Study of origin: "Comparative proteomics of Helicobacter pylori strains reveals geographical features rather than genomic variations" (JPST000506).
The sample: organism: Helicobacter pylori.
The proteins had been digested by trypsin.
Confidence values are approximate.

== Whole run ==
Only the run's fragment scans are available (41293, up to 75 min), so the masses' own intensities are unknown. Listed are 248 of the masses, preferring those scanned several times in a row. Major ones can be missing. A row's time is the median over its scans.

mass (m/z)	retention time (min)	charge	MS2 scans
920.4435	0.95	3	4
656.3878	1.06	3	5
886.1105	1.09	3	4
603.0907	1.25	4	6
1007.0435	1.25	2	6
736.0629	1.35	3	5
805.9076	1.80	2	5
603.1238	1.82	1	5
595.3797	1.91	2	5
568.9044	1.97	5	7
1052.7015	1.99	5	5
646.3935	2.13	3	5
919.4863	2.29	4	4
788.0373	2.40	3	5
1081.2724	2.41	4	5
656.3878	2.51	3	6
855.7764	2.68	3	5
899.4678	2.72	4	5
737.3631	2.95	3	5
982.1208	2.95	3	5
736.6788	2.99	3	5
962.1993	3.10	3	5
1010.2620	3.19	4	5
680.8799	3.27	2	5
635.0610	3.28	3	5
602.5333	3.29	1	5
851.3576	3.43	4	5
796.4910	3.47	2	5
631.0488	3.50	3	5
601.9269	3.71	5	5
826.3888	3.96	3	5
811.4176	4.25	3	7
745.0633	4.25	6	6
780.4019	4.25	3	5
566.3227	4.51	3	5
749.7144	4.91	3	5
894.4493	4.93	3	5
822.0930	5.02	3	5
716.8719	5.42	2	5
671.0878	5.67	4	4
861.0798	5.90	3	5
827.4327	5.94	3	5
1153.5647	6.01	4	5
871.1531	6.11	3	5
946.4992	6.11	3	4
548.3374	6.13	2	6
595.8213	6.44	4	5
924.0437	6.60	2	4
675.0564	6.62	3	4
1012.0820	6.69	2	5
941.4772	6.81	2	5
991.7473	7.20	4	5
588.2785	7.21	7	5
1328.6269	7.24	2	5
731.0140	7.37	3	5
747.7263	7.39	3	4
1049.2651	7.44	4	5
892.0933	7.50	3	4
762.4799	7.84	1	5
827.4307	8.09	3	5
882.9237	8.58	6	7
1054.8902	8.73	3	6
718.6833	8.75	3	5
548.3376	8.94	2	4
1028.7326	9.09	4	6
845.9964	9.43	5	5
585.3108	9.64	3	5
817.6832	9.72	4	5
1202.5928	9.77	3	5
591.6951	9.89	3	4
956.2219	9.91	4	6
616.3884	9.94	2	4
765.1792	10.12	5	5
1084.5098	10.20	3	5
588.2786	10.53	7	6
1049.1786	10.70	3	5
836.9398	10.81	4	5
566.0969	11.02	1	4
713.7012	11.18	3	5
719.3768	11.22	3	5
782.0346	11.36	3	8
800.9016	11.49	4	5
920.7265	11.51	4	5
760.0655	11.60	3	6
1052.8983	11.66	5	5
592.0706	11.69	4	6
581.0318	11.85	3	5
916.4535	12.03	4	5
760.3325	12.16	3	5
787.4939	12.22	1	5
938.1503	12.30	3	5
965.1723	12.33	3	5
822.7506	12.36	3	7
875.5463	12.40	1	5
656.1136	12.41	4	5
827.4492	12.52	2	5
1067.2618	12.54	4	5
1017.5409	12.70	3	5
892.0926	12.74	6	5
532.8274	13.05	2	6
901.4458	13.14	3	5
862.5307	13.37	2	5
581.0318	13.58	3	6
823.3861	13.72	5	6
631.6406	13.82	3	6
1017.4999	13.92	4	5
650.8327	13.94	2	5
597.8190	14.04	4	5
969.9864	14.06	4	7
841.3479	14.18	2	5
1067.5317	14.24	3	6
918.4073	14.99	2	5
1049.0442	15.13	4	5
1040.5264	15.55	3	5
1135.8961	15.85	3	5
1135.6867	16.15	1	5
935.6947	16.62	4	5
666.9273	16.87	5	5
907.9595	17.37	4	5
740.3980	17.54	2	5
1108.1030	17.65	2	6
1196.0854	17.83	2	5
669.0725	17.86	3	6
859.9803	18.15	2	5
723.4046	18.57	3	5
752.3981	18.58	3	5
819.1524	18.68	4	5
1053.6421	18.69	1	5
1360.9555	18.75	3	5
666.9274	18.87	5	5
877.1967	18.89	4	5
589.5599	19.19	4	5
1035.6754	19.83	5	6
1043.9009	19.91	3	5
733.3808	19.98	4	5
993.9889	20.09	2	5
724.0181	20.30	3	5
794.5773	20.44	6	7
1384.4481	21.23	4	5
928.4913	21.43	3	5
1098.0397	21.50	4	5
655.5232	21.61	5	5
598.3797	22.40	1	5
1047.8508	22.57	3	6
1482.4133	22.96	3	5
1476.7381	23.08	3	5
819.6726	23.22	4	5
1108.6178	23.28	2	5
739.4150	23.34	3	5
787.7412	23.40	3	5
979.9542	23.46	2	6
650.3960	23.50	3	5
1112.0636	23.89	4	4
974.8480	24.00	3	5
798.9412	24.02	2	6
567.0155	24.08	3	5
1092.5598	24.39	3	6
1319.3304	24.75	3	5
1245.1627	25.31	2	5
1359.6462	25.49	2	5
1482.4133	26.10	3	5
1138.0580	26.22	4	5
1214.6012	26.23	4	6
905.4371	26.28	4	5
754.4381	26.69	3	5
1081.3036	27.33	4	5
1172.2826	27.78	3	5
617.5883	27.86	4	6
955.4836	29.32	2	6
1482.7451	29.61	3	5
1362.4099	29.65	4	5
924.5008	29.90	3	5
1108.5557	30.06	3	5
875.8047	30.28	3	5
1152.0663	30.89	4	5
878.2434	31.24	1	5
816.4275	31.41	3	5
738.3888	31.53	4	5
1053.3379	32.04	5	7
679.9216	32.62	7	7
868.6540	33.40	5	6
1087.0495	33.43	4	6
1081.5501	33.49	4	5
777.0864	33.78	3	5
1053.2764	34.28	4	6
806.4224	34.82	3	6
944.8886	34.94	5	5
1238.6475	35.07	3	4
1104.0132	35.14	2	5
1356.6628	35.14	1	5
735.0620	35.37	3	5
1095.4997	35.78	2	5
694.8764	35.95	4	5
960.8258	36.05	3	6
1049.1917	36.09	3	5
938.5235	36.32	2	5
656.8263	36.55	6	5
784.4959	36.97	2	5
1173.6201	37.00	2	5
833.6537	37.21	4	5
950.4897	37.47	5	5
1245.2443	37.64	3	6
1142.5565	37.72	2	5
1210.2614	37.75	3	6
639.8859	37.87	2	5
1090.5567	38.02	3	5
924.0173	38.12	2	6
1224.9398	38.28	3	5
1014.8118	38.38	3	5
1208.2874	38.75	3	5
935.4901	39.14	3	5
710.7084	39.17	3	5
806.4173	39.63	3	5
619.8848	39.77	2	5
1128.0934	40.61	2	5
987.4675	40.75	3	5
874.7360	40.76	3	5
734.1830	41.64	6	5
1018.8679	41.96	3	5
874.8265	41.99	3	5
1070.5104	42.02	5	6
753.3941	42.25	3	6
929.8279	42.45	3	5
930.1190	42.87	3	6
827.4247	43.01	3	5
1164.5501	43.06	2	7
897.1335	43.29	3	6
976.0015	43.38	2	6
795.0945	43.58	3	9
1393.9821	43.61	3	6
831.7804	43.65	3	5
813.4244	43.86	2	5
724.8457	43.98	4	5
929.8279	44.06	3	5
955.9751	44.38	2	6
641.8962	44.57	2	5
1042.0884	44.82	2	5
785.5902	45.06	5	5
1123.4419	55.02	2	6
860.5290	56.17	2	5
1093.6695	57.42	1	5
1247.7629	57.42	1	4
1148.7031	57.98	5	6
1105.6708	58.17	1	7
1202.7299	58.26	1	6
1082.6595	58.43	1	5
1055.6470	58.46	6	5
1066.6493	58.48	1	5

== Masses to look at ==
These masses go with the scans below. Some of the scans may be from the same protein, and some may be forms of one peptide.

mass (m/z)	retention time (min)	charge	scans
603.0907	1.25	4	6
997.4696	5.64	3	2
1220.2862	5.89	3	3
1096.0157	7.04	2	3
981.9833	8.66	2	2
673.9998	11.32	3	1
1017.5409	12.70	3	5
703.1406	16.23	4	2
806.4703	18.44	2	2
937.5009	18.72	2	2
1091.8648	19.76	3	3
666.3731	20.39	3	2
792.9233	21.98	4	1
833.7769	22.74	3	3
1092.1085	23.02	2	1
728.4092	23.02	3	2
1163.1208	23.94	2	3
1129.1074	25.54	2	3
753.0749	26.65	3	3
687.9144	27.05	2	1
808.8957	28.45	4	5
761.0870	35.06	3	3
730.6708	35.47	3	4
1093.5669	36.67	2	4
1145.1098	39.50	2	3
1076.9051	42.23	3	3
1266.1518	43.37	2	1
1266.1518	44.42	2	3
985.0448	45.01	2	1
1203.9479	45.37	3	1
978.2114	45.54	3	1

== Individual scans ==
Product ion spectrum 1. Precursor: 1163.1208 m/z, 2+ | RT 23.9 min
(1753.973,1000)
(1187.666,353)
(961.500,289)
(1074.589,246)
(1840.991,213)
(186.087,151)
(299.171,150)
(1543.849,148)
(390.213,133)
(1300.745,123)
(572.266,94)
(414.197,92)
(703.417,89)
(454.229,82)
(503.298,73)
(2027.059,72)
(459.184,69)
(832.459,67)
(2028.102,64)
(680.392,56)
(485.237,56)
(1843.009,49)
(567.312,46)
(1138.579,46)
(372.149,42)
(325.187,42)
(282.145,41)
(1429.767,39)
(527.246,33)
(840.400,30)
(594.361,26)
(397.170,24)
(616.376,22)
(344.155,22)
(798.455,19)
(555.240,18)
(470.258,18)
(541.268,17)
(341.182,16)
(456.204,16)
Ion assignments:
- 390.213: y3 +GWK
- 503.298: y4 +L
- 616.376: y5 +L
- 703.417: y6 +S
- 832.459: y7 +E
- 961.500: y8 +E
- 1074.589: y9 +I
- 1187.666: y10 +L
- 1300.745: y11 +I
- 1429.767: y12 +E
- 1543.849: y13 +N
- 1753.973: y15 +PI
- 1840.991: y16 +S
- 2027.059: y18 +DA
- 186.087: b2 +NA
- 299.171: b3 +L
- 414.197: b4 +D
- 485.237: b5 +A
- 572.266: b6 +S
- 1138.579: b11
- 282.145: b3-NH3
- 397.170: b4-NH3
- 555.240: b6-NH3
- 325.187: int(PIN)
- 454.229: int(PINE)
- 470.258: int(INEI)
- 567.312: int(PINEI)
- 680.392: int(PINEIL)
Top hit: NALDASPINEILIEESLLGWK (99%)
From: Carbamoyl phosphate synthase large chain (carB, A0ABD7CDI0)

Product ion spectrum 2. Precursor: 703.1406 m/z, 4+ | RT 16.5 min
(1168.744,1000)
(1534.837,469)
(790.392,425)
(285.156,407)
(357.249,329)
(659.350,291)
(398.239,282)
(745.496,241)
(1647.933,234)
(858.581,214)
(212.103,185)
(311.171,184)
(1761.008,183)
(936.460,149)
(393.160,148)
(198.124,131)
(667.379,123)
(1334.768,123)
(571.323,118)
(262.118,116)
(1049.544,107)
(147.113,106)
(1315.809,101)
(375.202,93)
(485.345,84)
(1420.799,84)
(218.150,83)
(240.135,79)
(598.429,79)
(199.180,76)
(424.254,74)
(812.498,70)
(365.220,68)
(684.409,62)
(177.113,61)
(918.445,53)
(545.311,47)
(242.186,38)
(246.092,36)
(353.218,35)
Ion assignments:
- 147.113: y1 +K
- 218.150: y2 +A
- 365.220: y3 +F
- 667.379: y12^2
- 1420.799: y13 +S
- 1534.837: y14 +N
- 1647.933: y15 +L
- 1761.008: y16 +L
- 936.460: b8
- 1049.544: b9 +L
- 918.445: b8-H2O
Top hit: NNKPFSFTLLLNSPAFERLALAFAK (90%)
From: ABC transporter substrate-binding protein (EC547_04330, A0AB37UZZ7)

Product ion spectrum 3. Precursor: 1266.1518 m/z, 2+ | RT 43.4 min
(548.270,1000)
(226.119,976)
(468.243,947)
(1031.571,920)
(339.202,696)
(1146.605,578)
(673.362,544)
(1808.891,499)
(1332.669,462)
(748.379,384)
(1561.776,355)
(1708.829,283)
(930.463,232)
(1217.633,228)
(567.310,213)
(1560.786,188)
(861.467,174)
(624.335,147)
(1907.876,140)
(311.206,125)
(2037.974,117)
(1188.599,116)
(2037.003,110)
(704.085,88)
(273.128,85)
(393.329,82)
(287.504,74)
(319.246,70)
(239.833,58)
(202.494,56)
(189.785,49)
Ion assignments:
- 548.270: y5
- 748.379: y7 +TV
- 861.467: y8 +L
- 1031.571: y10 +GI
- 1146.605: y11 +N[+0.9840]
- 1217.633: y12 +A
- 1332.669: y13 +D
- 1560.786: y15 +DI
- 1808.891: y17 +TF
- 2037.003: y19 +EV
- 624.335: b6
- 226.119: int(PQ)
- 339.202: int(PQI)
- 468.243: int(PQIE)
- 567.310: int(PQIEV)
- 1561.776: y15 iso1
Top hit: GVPQIEVTFDIDAN[+0.9840]GILTVSAQDK (90%)
From: Chaperone protein DnaK (dnaK, P55994)

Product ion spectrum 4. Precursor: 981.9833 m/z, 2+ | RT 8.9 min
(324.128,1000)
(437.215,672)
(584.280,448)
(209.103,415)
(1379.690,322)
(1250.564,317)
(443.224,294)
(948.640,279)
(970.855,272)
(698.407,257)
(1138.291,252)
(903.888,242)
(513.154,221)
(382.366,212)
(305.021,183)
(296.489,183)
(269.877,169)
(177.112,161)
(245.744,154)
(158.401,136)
Ion assignments:
- 1379.690: y11
- 209.103: b2 +AH
- 324.128: b3 +D
- 437.215: b4 +L
- 584.280: b5 +F
Top hit: AHDLFPALWVC[+57.0215]DLFMK (90%)
From: Ribonucleoside-diphosphate reductase subunit alpha (nrdA, Q9ZLF9)

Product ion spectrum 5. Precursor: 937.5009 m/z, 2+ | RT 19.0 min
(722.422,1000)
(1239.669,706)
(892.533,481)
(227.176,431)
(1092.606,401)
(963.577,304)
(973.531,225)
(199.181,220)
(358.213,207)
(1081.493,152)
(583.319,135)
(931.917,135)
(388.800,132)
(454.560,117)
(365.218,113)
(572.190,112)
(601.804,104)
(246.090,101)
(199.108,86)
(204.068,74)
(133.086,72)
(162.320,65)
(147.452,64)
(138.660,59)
Ion assignments:
- 365.218: y3 +AFK
- 722.422: y6 +PFL
- 892.533: y8 +GL
- 963.577: y9 +A
- 1092.606: y10 +E
- 1239.669: y11 +F
- 227.176: b2 +IL
- 358.213: b3 +M
- 199.181: a2
- 246.090: int(MN)
Top hit: ILMNYFEAGLPFLAFK (99%)
From: Ribonucleoside-diphosphate reductase subunit alpha (nrdA, Q9ZLF9)

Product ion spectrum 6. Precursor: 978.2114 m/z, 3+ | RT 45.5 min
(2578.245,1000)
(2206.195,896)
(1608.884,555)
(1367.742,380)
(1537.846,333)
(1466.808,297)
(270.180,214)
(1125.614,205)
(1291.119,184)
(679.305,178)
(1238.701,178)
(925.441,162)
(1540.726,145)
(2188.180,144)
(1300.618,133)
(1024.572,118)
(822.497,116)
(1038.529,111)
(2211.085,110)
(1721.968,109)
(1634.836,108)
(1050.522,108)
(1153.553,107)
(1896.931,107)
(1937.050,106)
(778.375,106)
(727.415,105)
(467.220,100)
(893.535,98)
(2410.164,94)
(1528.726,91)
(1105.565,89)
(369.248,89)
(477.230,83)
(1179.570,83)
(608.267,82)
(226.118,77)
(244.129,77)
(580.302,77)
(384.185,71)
Ion assignments:
- 822.497: y7
- 893.535: y8 +A
- 1024.572: y9 +M
- 1125.614: y10 +T
- 1238.701: y11 +L
- 1367.742: y12 +E
- 1537.846: y14 +AV
- 1608.884: y15 +A
- 1721.968: y16 +I
- 1937.050: y18 +NT
- 2206.195: y21 +PTA
- 270.180: b3 +GIV
- 369.248: b4 +V
- 727.415: b7 +MNI
- 1466.808: b15
- 2188.180: y21-H2O
- 384.185: int(PTAN)
Top hit: GIVVMNIPTANTIAAVELTMAHLINAVR (99%)
From: D-3-phosphoglycerate dehydrogenase (EGV97_04105, A0A1V3BLR2)

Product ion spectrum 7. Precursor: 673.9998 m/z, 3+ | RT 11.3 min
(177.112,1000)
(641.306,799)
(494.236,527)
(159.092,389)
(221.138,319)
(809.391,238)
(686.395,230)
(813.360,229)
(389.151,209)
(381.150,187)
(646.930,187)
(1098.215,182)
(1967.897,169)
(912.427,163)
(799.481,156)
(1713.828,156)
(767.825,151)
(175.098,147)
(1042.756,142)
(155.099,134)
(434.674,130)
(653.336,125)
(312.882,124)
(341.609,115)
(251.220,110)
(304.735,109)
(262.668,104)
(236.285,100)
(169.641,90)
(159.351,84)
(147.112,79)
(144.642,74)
Relative to scan 4, the neutral mass is about 57.03 Da heavier. Shifted by that mass: scan 4's b3 to 381.150, b4 to 494.236, b5 to 641.306.
Ion assignments:
- 147.112: y1 +K
- 653.336: y5
- 813.360: y6 +C[+57.0215]
- 912.427: y7 +V
- 381.150: b3 +[+57.0215]-AHD
- 494.236: b4 +L
- 641.306: b5 +F
- 809.391: b7 +PA
- 159.092: Imm-W
Top hit: [+57.0215]-AHDLFPALWVC[+57.0215]DLFMK (70%)
From: Ribonucleoside-diphosphate reductase subunit alpha (nrdA, Q9ZLF9), if the peptide is right

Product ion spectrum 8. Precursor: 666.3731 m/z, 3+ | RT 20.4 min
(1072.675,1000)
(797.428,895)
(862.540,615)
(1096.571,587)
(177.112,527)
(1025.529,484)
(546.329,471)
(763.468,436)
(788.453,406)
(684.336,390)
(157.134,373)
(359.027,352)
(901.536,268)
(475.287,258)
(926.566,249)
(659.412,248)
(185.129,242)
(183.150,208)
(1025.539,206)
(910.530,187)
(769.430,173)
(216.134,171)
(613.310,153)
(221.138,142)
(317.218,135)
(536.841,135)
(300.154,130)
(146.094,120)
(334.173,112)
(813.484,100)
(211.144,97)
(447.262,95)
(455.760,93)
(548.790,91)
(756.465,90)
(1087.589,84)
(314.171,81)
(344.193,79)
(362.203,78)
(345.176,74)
Ion assignments:
- 362.203: y3 +QSK
- 475.287: y4 +L
- 546.329: y5 +A
- 659.412: y6 +L
- 788.453: y7 +E
- 901.536: y8 +L
- 1087.589: y10 +DA
- 613.310: b5
- 684.336: b6 +A
- 797.428: b7 +L
- 455.760: b8^2 +L
- 1025.539: b9 +D
- 1096.571: b10 +A
- 548.790: b10^2
- 216.134: y2-H2O
- 344.193: y3-H2O
- 345.176: y3-NH3
- 769.430: a7
- 157.134: int(AL-CO)
- 185.129: int(AL)
- 300.154: int(LDA)
- 314.171: int(ALE)
Top hit: NDRINALLDALELALQSK (99%)
From: Thiamine-phosphate synthase (thiE, A0ABD7CDC2)

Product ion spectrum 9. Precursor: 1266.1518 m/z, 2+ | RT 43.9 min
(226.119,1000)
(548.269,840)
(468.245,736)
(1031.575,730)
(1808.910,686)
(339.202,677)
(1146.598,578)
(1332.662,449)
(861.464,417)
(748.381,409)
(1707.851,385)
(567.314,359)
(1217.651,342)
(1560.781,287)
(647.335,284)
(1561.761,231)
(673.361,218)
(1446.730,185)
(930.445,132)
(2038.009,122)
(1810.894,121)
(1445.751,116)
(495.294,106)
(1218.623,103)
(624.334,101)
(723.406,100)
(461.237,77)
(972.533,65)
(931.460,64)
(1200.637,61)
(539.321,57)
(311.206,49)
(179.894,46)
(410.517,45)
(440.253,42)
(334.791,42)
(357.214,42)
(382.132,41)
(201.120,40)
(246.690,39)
Same precursor as scan 3. Recurring here: that scan's y7, y8, y10, y11, y12, y13, y15 and y17.
Ion assignments:
- 461.237: y4
- 548.269: y5 +S
- 647.335: y6 +V
- 748.381: y7 +T
- 861.464: y8 +L
- 1031.575: y10 +GI
- 1146.598: y11 +N[+0.9840]
- 1217.651: y12 +A
- 1332.662: y13 +D
- 1445.751: y14 +I
- 1560.781: y15 +D
- 1707.851: y16 +F
- 1808.910: y17 +T
- 495.294: b5
- 624.334: b6 +E
- 723.406: b7 +V
- 226.119: int(PQ)
- 339.202: int(PQI)
- 468.245: int(PQIE)
- 567.314: int(PQIEV)
Top hit: GVPQIEVTFDIDAN[+0.9840]GILTVSAQDK (99%)
From: Chaperone protein DnaK (dnaK, P55994)

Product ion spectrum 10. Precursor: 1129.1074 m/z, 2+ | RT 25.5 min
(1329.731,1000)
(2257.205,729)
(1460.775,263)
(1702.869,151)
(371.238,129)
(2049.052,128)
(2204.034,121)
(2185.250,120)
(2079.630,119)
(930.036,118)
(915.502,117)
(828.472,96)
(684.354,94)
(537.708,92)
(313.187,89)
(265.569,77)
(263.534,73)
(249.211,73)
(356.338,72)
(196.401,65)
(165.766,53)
Ion assignments:
- 371.238: y3 +PVR
- 828.472: y7
- 915.502: y8 +S
- 1329.731: y12
- 1460.775: y13 +M
- 684.354: b6
- 2257.205: p
- 313.187: int(PSK)
Top hit: LPSKEELMGMLLSVWTAPVR (90%)
From: a variant or close relative of Large ribosomal subunit protein uL10 (rplJ, P56036)

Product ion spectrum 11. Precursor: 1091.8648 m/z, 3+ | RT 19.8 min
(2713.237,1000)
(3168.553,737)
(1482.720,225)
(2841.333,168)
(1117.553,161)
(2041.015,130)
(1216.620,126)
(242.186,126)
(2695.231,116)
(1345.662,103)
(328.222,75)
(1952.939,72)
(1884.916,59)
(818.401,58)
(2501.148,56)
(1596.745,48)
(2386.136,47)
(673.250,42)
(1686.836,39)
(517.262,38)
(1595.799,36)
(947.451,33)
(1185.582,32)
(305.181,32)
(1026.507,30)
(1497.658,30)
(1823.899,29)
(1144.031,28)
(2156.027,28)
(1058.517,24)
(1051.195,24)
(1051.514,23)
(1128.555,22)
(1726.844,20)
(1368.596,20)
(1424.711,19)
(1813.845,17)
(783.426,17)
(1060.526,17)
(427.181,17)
Ion assignments: -
Top hit: not identified

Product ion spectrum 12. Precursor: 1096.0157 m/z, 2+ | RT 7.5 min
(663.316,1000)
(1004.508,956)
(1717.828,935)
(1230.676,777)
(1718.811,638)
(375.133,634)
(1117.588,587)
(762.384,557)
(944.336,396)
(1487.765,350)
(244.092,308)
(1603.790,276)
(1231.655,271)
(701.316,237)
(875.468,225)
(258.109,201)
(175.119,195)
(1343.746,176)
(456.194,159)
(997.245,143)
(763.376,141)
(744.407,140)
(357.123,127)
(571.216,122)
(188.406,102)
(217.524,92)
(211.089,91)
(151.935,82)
Ion assignments:
- 175.119: y1 +R
- 663.316: y5
- 762.384: y6 +V
- 875.468: y7 +L
- 1004.508: y8 +E
- 1117.588: y9 +L
- 1230.676: y10 +L
- 1487.765: y12 +QE
- 1717.828: y14 +DD
- 244.092: b2 +QD
- 375.133: b3 +M
- 357.123: b3-H2O
- 456.194: b4-H2O
- 571.216: b5-H2O
- 944.336: b8-NH3
- 258.109: int(QE)
Top hit: QDMVDDQELLELVEMEVR (99%)
From: Elongation factor Tu (tuf, P56003)

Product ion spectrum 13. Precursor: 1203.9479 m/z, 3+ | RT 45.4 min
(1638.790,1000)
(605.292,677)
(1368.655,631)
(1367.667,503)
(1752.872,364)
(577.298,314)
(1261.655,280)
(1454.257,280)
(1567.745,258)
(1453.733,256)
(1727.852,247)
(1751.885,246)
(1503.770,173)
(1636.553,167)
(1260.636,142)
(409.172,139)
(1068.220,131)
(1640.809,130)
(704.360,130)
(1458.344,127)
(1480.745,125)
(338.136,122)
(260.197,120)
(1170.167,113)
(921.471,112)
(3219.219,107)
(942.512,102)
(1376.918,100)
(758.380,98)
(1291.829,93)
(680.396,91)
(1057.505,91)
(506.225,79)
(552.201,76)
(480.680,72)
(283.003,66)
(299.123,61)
Ion assignments:
- 260.197: y2 +IK
- 680.396: y5 +KYE
- 1057.505: y8 +DFD
- 1367.667: y10 +YF
- 1480.745: y11 +I
- 1567.745: y12 +S
- 1638.790: y13 +A
- 1751.885: y14 +I
- 1260.636: y22^2
- 1453.733: y25^2 +EEK
- 338.136: b3 +[-17.0265]-QEP
- 409.172: b4 +A
- 506.225: b5 +P
- 605.292: b6 +V
- 704.360: b7 +V
- 1727.852: b17-H2O
- 921.471: b18-NH3^2
- 577.298: a6
Top hit: [-17.0265]-QEPAPVVEEKPAIESGTIIASIYFDFDKYEIK (90%)
From: Peptidoglycan-binding protein (BIZ48_07135, A0A1Q9JC45)

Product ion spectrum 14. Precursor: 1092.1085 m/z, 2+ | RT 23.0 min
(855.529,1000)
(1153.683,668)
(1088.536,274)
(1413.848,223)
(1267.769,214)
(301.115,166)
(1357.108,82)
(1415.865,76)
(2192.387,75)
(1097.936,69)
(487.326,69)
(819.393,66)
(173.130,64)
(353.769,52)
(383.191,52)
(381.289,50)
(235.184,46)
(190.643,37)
Ion assignments:
- 487.326: y5
- 855.529: y9
- 1153.683: y12 +GQL
- 1413.848: y14 +FL
- 301.115: b3 +AND
Top hit: ANDLGGLEFLGQLPGTLGALVK (60%)
From: UDP-N-acetylenolpyruvoylglucosamine reductase (murB, A0ABD7CEN1), if the peptide is right

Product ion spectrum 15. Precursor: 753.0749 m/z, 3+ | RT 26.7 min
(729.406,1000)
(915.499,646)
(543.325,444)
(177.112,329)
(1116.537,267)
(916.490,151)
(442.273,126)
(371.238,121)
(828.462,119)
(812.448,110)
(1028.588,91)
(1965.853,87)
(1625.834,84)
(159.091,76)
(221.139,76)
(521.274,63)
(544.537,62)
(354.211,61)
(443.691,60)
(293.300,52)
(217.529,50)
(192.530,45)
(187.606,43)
Same neutral mass as scan 10, at another charge. Recurring here: that scan's y3, y7 and y8.
Ion assignments:
- 371.238: y3 +PVR
- 442.273: y4 +A
- 543.325: y5 +T
- 729.406: y6 +W
- 828.462: y7 +V
- 915.499: y8 +S
- 1028.588: y9 +L
- 916.490: y16^2
- 1116.537: b10
- 354.211: y3-NH3
- 159.091: Imm-W
Top hit: LPSKEELMGMLLSVWTAPVR (90%)
From: a variant or close relative of Large ribosomal subunit protein uL10 (rplJ, P56036)

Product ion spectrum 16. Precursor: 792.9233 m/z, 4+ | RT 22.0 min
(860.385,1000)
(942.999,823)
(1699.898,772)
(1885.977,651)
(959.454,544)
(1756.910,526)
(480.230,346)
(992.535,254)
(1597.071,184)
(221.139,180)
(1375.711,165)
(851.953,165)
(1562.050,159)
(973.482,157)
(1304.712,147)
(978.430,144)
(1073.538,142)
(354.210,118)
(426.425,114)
Ion assignments:
- 1304.712: y12
- 1375.711: y13 +A
- 1699.898: y17
- 1756.910: y18 +G
- 942.999: y20^2 +GA
- 992.535: y21^2 +V
- 860.385: b7
- 959.454: b8 +V
Top hit: M[+15.9949]NQEILDVLIVGAGPGGIATAVEC[+57.0215]EIAGVKK (90%)
From: NAD(P)/FAD-dependent oxidoreductase (C2842_06015, A0AAC8SB88)

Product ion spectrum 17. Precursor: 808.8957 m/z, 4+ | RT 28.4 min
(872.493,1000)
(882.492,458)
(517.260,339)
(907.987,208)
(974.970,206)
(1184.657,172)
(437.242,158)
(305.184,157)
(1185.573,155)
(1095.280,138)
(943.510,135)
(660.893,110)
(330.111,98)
Ion assignments:
- 305.184: y3 +GTK
- 517.260: y5 +PD
- 974.970: y18^2
- 882.492: b8
- 1185.573: b11 +MDG
Top hit: TLLKPDDVMDGVASMIHEVGIEAM[+15.9949]FPDGTK (35%) / TLLKPDDVMDGVASM[+15.9949]IHEVGIEAMFPDGTK (20%)
Too few site-determining ions to place the modification firmly.
From: Urease subunit alpha (ureA, Q9ZMZ4), if the peptide is right

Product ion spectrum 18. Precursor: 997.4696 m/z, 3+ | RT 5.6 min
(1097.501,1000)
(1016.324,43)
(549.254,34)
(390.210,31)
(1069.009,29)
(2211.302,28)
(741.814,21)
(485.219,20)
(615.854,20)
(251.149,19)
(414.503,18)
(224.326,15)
Ion assignments:
- 390.210: y3 +SQR
- 1097.501: y9
- 549.254: y9^2
Top hit: EDAESYLGESVTEAVITVPAYFNDSQR (60%)
From: Chaperone protein DnaK (dnaK, P55994), if the peptide is right

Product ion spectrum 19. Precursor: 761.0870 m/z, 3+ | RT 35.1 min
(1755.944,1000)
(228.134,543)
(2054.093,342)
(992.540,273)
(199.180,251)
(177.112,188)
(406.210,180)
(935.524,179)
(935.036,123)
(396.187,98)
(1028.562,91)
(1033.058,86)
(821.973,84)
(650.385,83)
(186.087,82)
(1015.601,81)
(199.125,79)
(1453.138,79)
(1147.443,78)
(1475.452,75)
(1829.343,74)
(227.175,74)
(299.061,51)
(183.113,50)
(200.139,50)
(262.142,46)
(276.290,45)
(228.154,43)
Ion assignments:
- 406.210: y4
- 1015.601: y9
- 650.385: y12^2 +GNL
- 1755.944: y16
- 935.036: y17^2 +L
- 2054.093: y19 +AN
- 228.134: b2 +IN
- 396.187: b4-NH3
- 200.139: a2
- 186.087: int(NA)
- 199.180: int(LL-CO)
- 227.175: int(LL)
Top hit: INANLNNDLGNLLNRLLGMAK (90%)
From: Methionine--tRNA ligase (metG, A0ABD7CCK1)

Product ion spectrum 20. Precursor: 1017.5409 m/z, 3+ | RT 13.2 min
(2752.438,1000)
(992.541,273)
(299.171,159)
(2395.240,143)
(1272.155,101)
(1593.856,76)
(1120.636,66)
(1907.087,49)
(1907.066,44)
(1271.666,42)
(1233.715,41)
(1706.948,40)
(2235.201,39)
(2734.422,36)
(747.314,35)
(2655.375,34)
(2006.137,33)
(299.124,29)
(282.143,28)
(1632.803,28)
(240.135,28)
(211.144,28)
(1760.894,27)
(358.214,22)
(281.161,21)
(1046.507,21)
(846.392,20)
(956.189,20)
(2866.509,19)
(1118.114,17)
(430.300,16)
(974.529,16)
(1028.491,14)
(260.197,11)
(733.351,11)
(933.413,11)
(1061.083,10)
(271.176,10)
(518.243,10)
Ion assignments:
- 260.197: y2 +LK
- 430.300: y4 +GI
- 992.541: y9
- 1120.636: y10 +K
- 1233.715: y11 +L
- 1593.856: y14 +SC[+57.0215]I
- 1706.948: y15 +L
- 1907.066: y17 +SL
- 2006.137: y18 +V
- 1061.083: y19^2 +D
- 2235.201: y20 +N
- 1118.114: y20^2
- 2395.240: y21 +C[+57.0215]
- 1271.666: y22^2 +F
- 2655.375: y23 +L
- 2752.438: y24 +P
- 299.171: b3 +NAL
- 974.529: y9-H2O
- 2734.422: y24-H2O
- 281.161: b3-H2O
- 282.143: b3-NH3
- 271.176: a3
- 211.144: int(LP)
- 358.214: int(PLF)
- 518.243: int(PLFC[+57.0215])
- 747.314: int(PLFC[+57.0215]ND)
Top hit: NALPLFC[+57.0215]NDVSLLSC[+57.0215]ILKPSQSYGILK (99%)
From: HAD-IA family hydrolase (HGK51_02910, A0ABD7CCS7)

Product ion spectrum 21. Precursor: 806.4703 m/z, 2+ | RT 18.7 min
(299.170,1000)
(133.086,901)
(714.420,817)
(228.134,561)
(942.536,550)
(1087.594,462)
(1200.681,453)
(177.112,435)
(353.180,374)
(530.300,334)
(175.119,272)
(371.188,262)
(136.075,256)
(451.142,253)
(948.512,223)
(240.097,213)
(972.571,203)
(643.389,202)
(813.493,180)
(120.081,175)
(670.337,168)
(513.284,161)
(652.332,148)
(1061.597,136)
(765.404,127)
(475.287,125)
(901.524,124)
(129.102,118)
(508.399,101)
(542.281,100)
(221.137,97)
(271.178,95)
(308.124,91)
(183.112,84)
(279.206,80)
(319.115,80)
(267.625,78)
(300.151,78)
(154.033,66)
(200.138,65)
Against scan 8, this peptide measures about 385.17 Da lighter. The peaks in common include that scan's y4, y8 and y10. Moved by the same mass: scan 8's b5 to 228.134 (b2 here), b6 to 299.170 (b3 here).
Ion assignments:
- 475.287: y4
- 901.524: y8
- 972.571: y9 +A
- 1087.594: y10 +D
- 1200.681: y11 +L
- 228.134: b2 +IN
- 299.170: b3 +A
- 129.102: y1-H2O
- 200.138: a2
- 271.178: a3
Top hit: INALLDALELALQSK (99%)
From: Thiamine-phosphate synthase (thiE, A0ABD7CDC2)

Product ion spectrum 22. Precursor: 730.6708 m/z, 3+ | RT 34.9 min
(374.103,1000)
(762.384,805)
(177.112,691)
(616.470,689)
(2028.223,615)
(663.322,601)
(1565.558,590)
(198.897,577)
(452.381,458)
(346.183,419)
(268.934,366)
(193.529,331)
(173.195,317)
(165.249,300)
Relative to scan 12, the neutral mass is about 1.03 Da lighter. Recurring here: scan 12's y5 and y6. Moved by the same mass: that scan's b3 to 374.103.
Ion assignments:
- 663.322: y5
- 762.384: y6 +V
- 374.103: b3 +[-17.0265]-QDM[+15.9949]
Top hit: [-17.0265]-QDM[+15.9949]VDDQELLELVEMEVR (60%)
From: Elongation factor Tu (tuf, P56003), if the peptide is right

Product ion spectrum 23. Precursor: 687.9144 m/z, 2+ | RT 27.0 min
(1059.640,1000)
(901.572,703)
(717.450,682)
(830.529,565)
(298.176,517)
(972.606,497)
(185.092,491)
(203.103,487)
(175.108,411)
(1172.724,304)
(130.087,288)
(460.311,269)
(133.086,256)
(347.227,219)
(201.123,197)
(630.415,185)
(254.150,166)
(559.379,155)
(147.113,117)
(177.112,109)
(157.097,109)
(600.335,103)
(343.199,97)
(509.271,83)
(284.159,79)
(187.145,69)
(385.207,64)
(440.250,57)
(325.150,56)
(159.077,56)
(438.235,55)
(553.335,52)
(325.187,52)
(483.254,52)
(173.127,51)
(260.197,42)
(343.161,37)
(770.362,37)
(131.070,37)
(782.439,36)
Ion assignments:
- 147.113: y1 +K
- 260.197: y2 +L
- 347.227: y3 +S
- 460.311: y4 +L
- 559.379: y5 +V
- 630.415: y6 +A
- 717.450: y7 +S
- 830.529: y8 +I
- 901.572: y9 +A
- 972.606: y10 +A
- 1059.640: y11 +S
- 1172.724: y12 +L
- 203.103: b2 +TT
- 130.087: y1-NH3
- 185.092: b2-H2O
- 298.176: b3-H2O
- 385.207: b4-H2O
- 175.108: a2
- 159.077: int(SA)
- 173.127: int(LS-CO)
- 201.123: int(LS)
- 343.199: int(LSAA)
Top hit: TTLSAAISAVLSLK (99%)
From: Elongation factor Tu (tuf, P56003)

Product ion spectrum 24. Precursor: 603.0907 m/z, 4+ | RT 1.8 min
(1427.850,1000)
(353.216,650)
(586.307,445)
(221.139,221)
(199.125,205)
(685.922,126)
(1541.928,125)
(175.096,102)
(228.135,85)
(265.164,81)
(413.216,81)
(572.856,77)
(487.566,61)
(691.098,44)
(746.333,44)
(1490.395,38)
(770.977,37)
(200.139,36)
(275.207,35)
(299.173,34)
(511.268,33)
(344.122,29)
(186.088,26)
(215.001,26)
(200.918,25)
Ion assignments:
- 275.207: y2 +KK
- 685.922: y12^2
- 1427.850: y13 +G
- 770.977: y14^2 +L
- 228.135: b2 +IN
- 299.173: b3 +A
- 413.216: b4 +N
- 200.139: a2
- 344.122: int(NND)
Top hit: INANLNNDLGNLLNRLLGMAKK (90%)
From: Methionine--tRNA ligase (metG, A0ABD7CCK1)

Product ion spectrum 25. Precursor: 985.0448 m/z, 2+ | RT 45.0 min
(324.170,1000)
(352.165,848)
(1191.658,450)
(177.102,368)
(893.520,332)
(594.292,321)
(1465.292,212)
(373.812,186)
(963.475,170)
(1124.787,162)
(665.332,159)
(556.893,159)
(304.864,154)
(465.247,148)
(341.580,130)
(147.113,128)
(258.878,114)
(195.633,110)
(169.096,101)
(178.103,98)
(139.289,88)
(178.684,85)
Ion assignments:
- 147.113: y1 +K
- 893.520: y8
- 1191.658: y11 +NAL
- 352.165: b2 +[+57.0215]-FF
- 465.247: b3 +L
- 594.292: b4 +E
- 665.332: b5 +A
- 963.475: b8 +LNA
- 177.102: a1
- 324.170: a2
Top hit: [+57.0215]-FFLEALNALGTTQFVLK (70%)
From: a variant or close relative of Beta sliding clamp (dnaN, O25242), if the peptide is right

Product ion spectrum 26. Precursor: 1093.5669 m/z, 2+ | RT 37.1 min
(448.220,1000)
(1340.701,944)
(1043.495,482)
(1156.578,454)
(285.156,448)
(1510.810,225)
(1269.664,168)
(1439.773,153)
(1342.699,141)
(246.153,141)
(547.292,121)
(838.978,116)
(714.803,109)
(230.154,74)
Ion assignments:
- 246.153: y2 +AR
- 1043.495: y9
- 1156.578: y10 +I
- 1269.664: y11 +L
- 1340.701: y12 +A
- 1439.773: y13 +V
- 1510.810: y14 +A
- 285.156: b2 +[+57.0215]-LN
- 448.220: b3 +Y
- 547.292: b4 +V
Top hit: [+57.0215]-LNYVEAVALISAHIMEEAR (70%)
From: Urease subunit alpha (ureA, Q9ZMZ4), if the peptide is right

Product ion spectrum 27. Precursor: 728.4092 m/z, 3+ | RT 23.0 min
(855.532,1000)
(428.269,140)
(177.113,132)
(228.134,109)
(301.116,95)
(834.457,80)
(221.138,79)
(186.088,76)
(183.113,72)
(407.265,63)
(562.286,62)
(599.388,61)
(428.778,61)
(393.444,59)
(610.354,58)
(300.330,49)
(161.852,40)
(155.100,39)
Ion assignments:
- 855.532: y9
- 428.269: y9^2
- 186.088: b2 +AN
- 301.116: b3 +D
- 228.134: int(LGG)
Top hit: ANDLGGLEFLGQLPGTLGALVK (60%)
From: UDP-N-acetylenolpyruvoylglucosamine reductase (murB, A0ABD7CEN1), if the peptide is right

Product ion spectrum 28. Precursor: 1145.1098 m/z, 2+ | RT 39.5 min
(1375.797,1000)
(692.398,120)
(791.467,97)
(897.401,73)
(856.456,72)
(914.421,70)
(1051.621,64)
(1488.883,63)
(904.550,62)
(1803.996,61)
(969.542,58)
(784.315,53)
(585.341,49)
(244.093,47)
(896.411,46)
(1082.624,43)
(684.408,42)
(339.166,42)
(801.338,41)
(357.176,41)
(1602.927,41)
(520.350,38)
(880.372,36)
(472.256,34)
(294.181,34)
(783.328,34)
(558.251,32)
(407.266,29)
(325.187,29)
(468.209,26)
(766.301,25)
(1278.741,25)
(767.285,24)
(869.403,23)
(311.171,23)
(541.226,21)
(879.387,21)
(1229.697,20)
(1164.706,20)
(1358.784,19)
Ion assignments:
- 294.181: y2 +FK
- 407.266: y3 +L
- 520.350: y4 +I
- 692.398: y6 +GD
- 791.467: y7 +V
- 904.550: y8 +I
- 1051.621: y9 +F
- 1164.706: y10 +L
- 1278.741: y11 +N
- 1375.797: y12 +P
- 1488.883: y13 +I
- 1602.927: y14 +N
- 1803.996: y16 +SN
- 244.093: b2 +EN
- 357.176: b3 +L
- 801.338: b7
- 914.421: b8 +I
- 1358.784: y12-NH3
- 339.166: b3-H2O
- 468.209: b4-H2O
- 783.328: b7-H2O
- 784.315: b7-NH3
- 896.411: b8-H2O
- 897.401: b8-NH3
- 325.187: int(NIP)
- 472.256: int(PNLF)
- 585.341: int(PNLFI)
- 684.408: int(PNLFIV)
Top hit: ENLESNNIPNLFIVGDILFK (99%)
From: NAD(P)/FAD-dependent oxidoreductase (C2842_06015, A0AAC8SB88)

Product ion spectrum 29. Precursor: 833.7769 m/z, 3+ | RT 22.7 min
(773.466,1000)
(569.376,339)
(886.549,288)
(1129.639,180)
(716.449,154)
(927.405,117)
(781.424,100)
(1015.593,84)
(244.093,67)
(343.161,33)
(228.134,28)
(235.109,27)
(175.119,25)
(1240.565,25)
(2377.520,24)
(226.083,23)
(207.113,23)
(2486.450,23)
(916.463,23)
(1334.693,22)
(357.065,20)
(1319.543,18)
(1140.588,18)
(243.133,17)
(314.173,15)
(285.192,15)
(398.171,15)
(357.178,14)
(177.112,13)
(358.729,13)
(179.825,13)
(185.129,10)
Ion assignments:
- 175.119: y1 +R
- 569.376: y5
- 285.192: y5^2
- 716.449: y6 +F
- 358.729: y6^2
- 773.466: y7 +G
- 886.549: y8 +I
- 1015.593: y9 +E
- 1129.639: y10 +N
- 235.109: b2 +YA
- 398.171: b3 +Y
- 207.113: a2
- 185.129: int(AL)
- 226.083: int(NE-H2O)
- 228.134: int(IN)
- 243.133: int(EL)
- 244.093: int(NE)
- 314.173: int(LEA)
- 357.178: int(INE)
Top hit: YAYTELEALEAINEIGFPAIIR selected as M+3 (90%)
From: a variant or close relative of Carbamoyl phosphate synthase large chain (carB, A0ABD7CDI0)

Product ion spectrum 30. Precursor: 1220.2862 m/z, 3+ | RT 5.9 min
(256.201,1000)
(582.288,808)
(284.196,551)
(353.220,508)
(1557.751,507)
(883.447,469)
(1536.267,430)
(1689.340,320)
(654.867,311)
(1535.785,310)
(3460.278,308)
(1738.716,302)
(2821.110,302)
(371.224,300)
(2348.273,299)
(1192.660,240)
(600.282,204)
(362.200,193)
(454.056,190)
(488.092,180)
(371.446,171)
Ion assignments:
- 362.200: y4
- 582.288: y6 +GY
- 883.447: y9 +STL
- 284.196: b2 +[+57.0215]-II
- 371.224: b3 +S
- 1535.785: b15
- 353.220: b3-H2O
- 256.201: a2
Top hit: [+57.0215]-IISMSPPSSGGTHLIQILNVMENADLSTLGYGASK (40%)
From: Glutathione hydrolase proenzyme (BIZ48_07095, A0A1Q9JC25), if the peptide is right

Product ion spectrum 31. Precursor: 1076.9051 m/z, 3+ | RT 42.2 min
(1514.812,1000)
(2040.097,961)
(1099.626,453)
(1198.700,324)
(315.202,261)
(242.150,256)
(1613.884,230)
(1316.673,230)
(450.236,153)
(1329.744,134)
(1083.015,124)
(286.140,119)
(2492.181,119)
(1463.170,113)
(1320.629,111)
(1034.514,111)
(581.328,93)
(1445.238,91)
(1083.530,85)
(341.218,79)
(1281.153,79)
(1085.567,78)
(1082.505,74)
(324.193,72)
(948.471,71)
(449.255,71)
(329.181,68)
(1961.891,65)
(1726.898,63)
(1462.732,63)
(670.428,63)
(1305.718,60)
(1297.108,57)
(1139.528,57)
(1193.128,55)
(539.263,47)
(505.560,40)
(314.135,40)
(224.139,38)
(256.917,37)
Ion assignments:
- 315.202: y3 +PAK
- 670.428: y6 +NLK
- 1099.626: y10
- 1198.700: y11 +V
- 1329.744: y12 +M
- 1514.812: y14 +GQ
- 1613.884: y15 +V
- 2040.097: y19
- 242.150: b2 +QI
- 341.218: b3 +V
- 224.139: b2-H2O
- 324.193: b3-NH3
- 581.328: b6-NH3
- 314.135: int(PES)
- 329.181: int(SGIA)
Top hit: QIVSGIALDYEPESLVGQMVC[+57.0215]VVANLKPAK (90%)
From: a variant or close relative of Methionine--tRNA ligase (metG, A0ABD7CCK1)

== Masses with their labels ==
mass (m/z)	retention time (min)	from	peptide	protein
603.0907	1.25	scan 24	INANLNNDLGNLLNRLLGMAKK	metG
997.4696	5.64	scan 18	EDAESYLGESVTEAVITVPAYFNDSQR (uncertain)	dnaK, if the peptide is right
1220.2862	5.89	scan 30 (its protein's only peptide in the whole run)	[+57.0215]-IISMSPPSSGGTHLIQILNVMENADLSTLGYGASK (only a guess)	Glutathione hydrolase proenzyme (A0A1Q9JC25), if the peptide is right (rests on one peptide)
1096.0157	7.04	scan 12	QDMVDDQELLELVEMEVR	tuf
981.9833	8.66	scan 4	AHDLFPALWVC[+57.0215]DLFMK	nrdA
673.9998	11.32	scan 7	[+57.0215]-AHDLFPALWVC[+57.0215]DLFMK (uncertain)	nrdA, if the peptide is right
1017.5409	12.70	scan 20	NALPLFC[+57.0215]NDVSLLSC[+57.0215]ILKPSQSYGILK	HAD-IA family hydrolase (A0ABD7CCS7)
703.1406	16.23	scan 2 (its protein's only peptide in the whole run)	NNKPFSFTLLLNSPAFERLALAFAK	ABC transporter substrate-binding protein (A0AB37UZZ7) (rests on one peptide)
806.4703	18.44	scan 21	INALLDALELALQSK	thiE
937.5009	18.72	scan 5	ILMNYFEAGLPFLAFK	nrdA
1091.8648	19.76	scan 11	unlabelled	-
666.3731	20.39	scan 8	NDRINALLDALELALQSK	thiE
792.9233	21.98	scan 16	M[+15.9949]NQEILDVLIVGAGPGGIATAVEC[+57.0215]EIAGVKK	NAD(P)/FAD-dependent oxidoreductase (A0AAC8SB88)
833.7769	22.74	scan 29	YAYTELEALEAINEIGFPAIIR selected as M+3	a variant or close relative of carB
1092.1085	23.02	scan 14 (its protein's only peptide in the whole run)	ANDLGGLEFLGQLPGTLGALVK (uncertain)	murB, if the peptide is right (rests on one peptide)
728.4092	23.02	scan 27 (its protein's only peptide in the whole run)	ANDLGGLEFLGQLPGTLGALVK (uncertain)	murB, if the peptide is right (rests on one peptide)
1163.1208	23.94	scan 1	NALDASPINEILIEESLLGWK	carB
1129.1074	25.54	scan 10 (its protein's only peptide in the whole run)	LPSKEELMGMLLSVWTAPVR	a variant or close relative of rplJ (rests on one peptide)
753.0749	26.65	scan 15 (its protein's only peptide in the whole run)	LPSKEELMGMLLSVWTAPVR	a variant or close relative of rplJ (rests on one peptide)
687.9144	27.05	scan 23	TTLSAAISAVLSLK	tuf
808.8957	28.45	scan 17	TLLKPDDVMDGVASMIHEVGIEAM[+15.9949]FPDGTK (only a guess)	ureA, if the peptide is right
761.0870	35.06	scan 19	INANLNNDLGNLLNRLLGMAK	metG
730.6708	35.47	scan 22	[-17.0265]-QDM[+15.9949]VDDQELLELVEMEVR (uncertain)	tuf, if the peptide is right
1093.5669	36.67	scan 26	[+57.0215]-LNYVEAVALISAHIMEEAR (uncertain)	ureA, if the peptide is right
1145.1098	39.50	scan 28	ENLESNNIPNLFIVGDILFK	NAD(P)/FAD-dependent oxidoreductase (A0AAC8SB88)
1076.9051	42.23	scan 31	QIVSGIALDYEPESLVGQMVC[+57.0215]VVANLKPAK	a variant or close relative of metG
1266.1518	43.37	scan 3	GVPQIEVTFDIDAN[+0.9840]GILTVSAQDK	dnaK
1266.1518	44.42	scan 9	GVPQIEVTFDIDAN[+0.9840]GILTVSAQDK	dnaK
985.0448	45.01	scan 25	[+57.0215]-FFLEALNALGTTQFVLK (uncertain)	a variant or close relative of dnaN, if the peptide is right
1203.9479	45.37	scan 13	[-17.0265]-QEPAPVVEEKPAIESGTIIASIYFDFDKYEIK	Peptidoglycan-binding protein (A0A1Q9JC45)
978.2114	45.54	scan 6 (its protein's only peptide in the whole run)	GIVVMNIPTANTIAAVELTMAHLINAVR	D-3-phosphoglycerate dehydrogenase (A0A1V3BLR2) (rests on one peptide)

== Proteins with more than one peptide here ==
- Scans 1 and 29: 2 peptides of Carbamoyl phosphate synthase large chain (carB, A0ABD7CDI0) or of its close relatives.
- Scans 4 and 5: 2 peptides of Ribonucleoside-diphosphate reductase subunit alpha (nrdA, Q9ZLF9). These scans cover residues 321-336 and 390-405 of its 788 residues. Scan 7 may belong here too.
- Scans 8 and 21: 2 peptides of Thiamine-phosphate synthase (thiE, A0ABD7CDC2). These scans cover residues 26-43 of its 219 residues.
- Scans 12 and 23: 2 peptides of Elongation factor Tu (tuf, P56003). These scans cover residues 26-39 and 138-155 of its 399 residues. Scan 22 may belong here too.
- Scans 16 and 28: 2 peptides of NAD(P)/FAD-dependent oxidoreductase (C2842_06015, A0AAC8SB88). These scans cover residues 1-31 and 280-299 of its 324 residues.
- Scans 19, 24 and 31: 3 peptides of Methionine--tRNA ligase (metG, A0ABD7CCK1) or of its close relatives.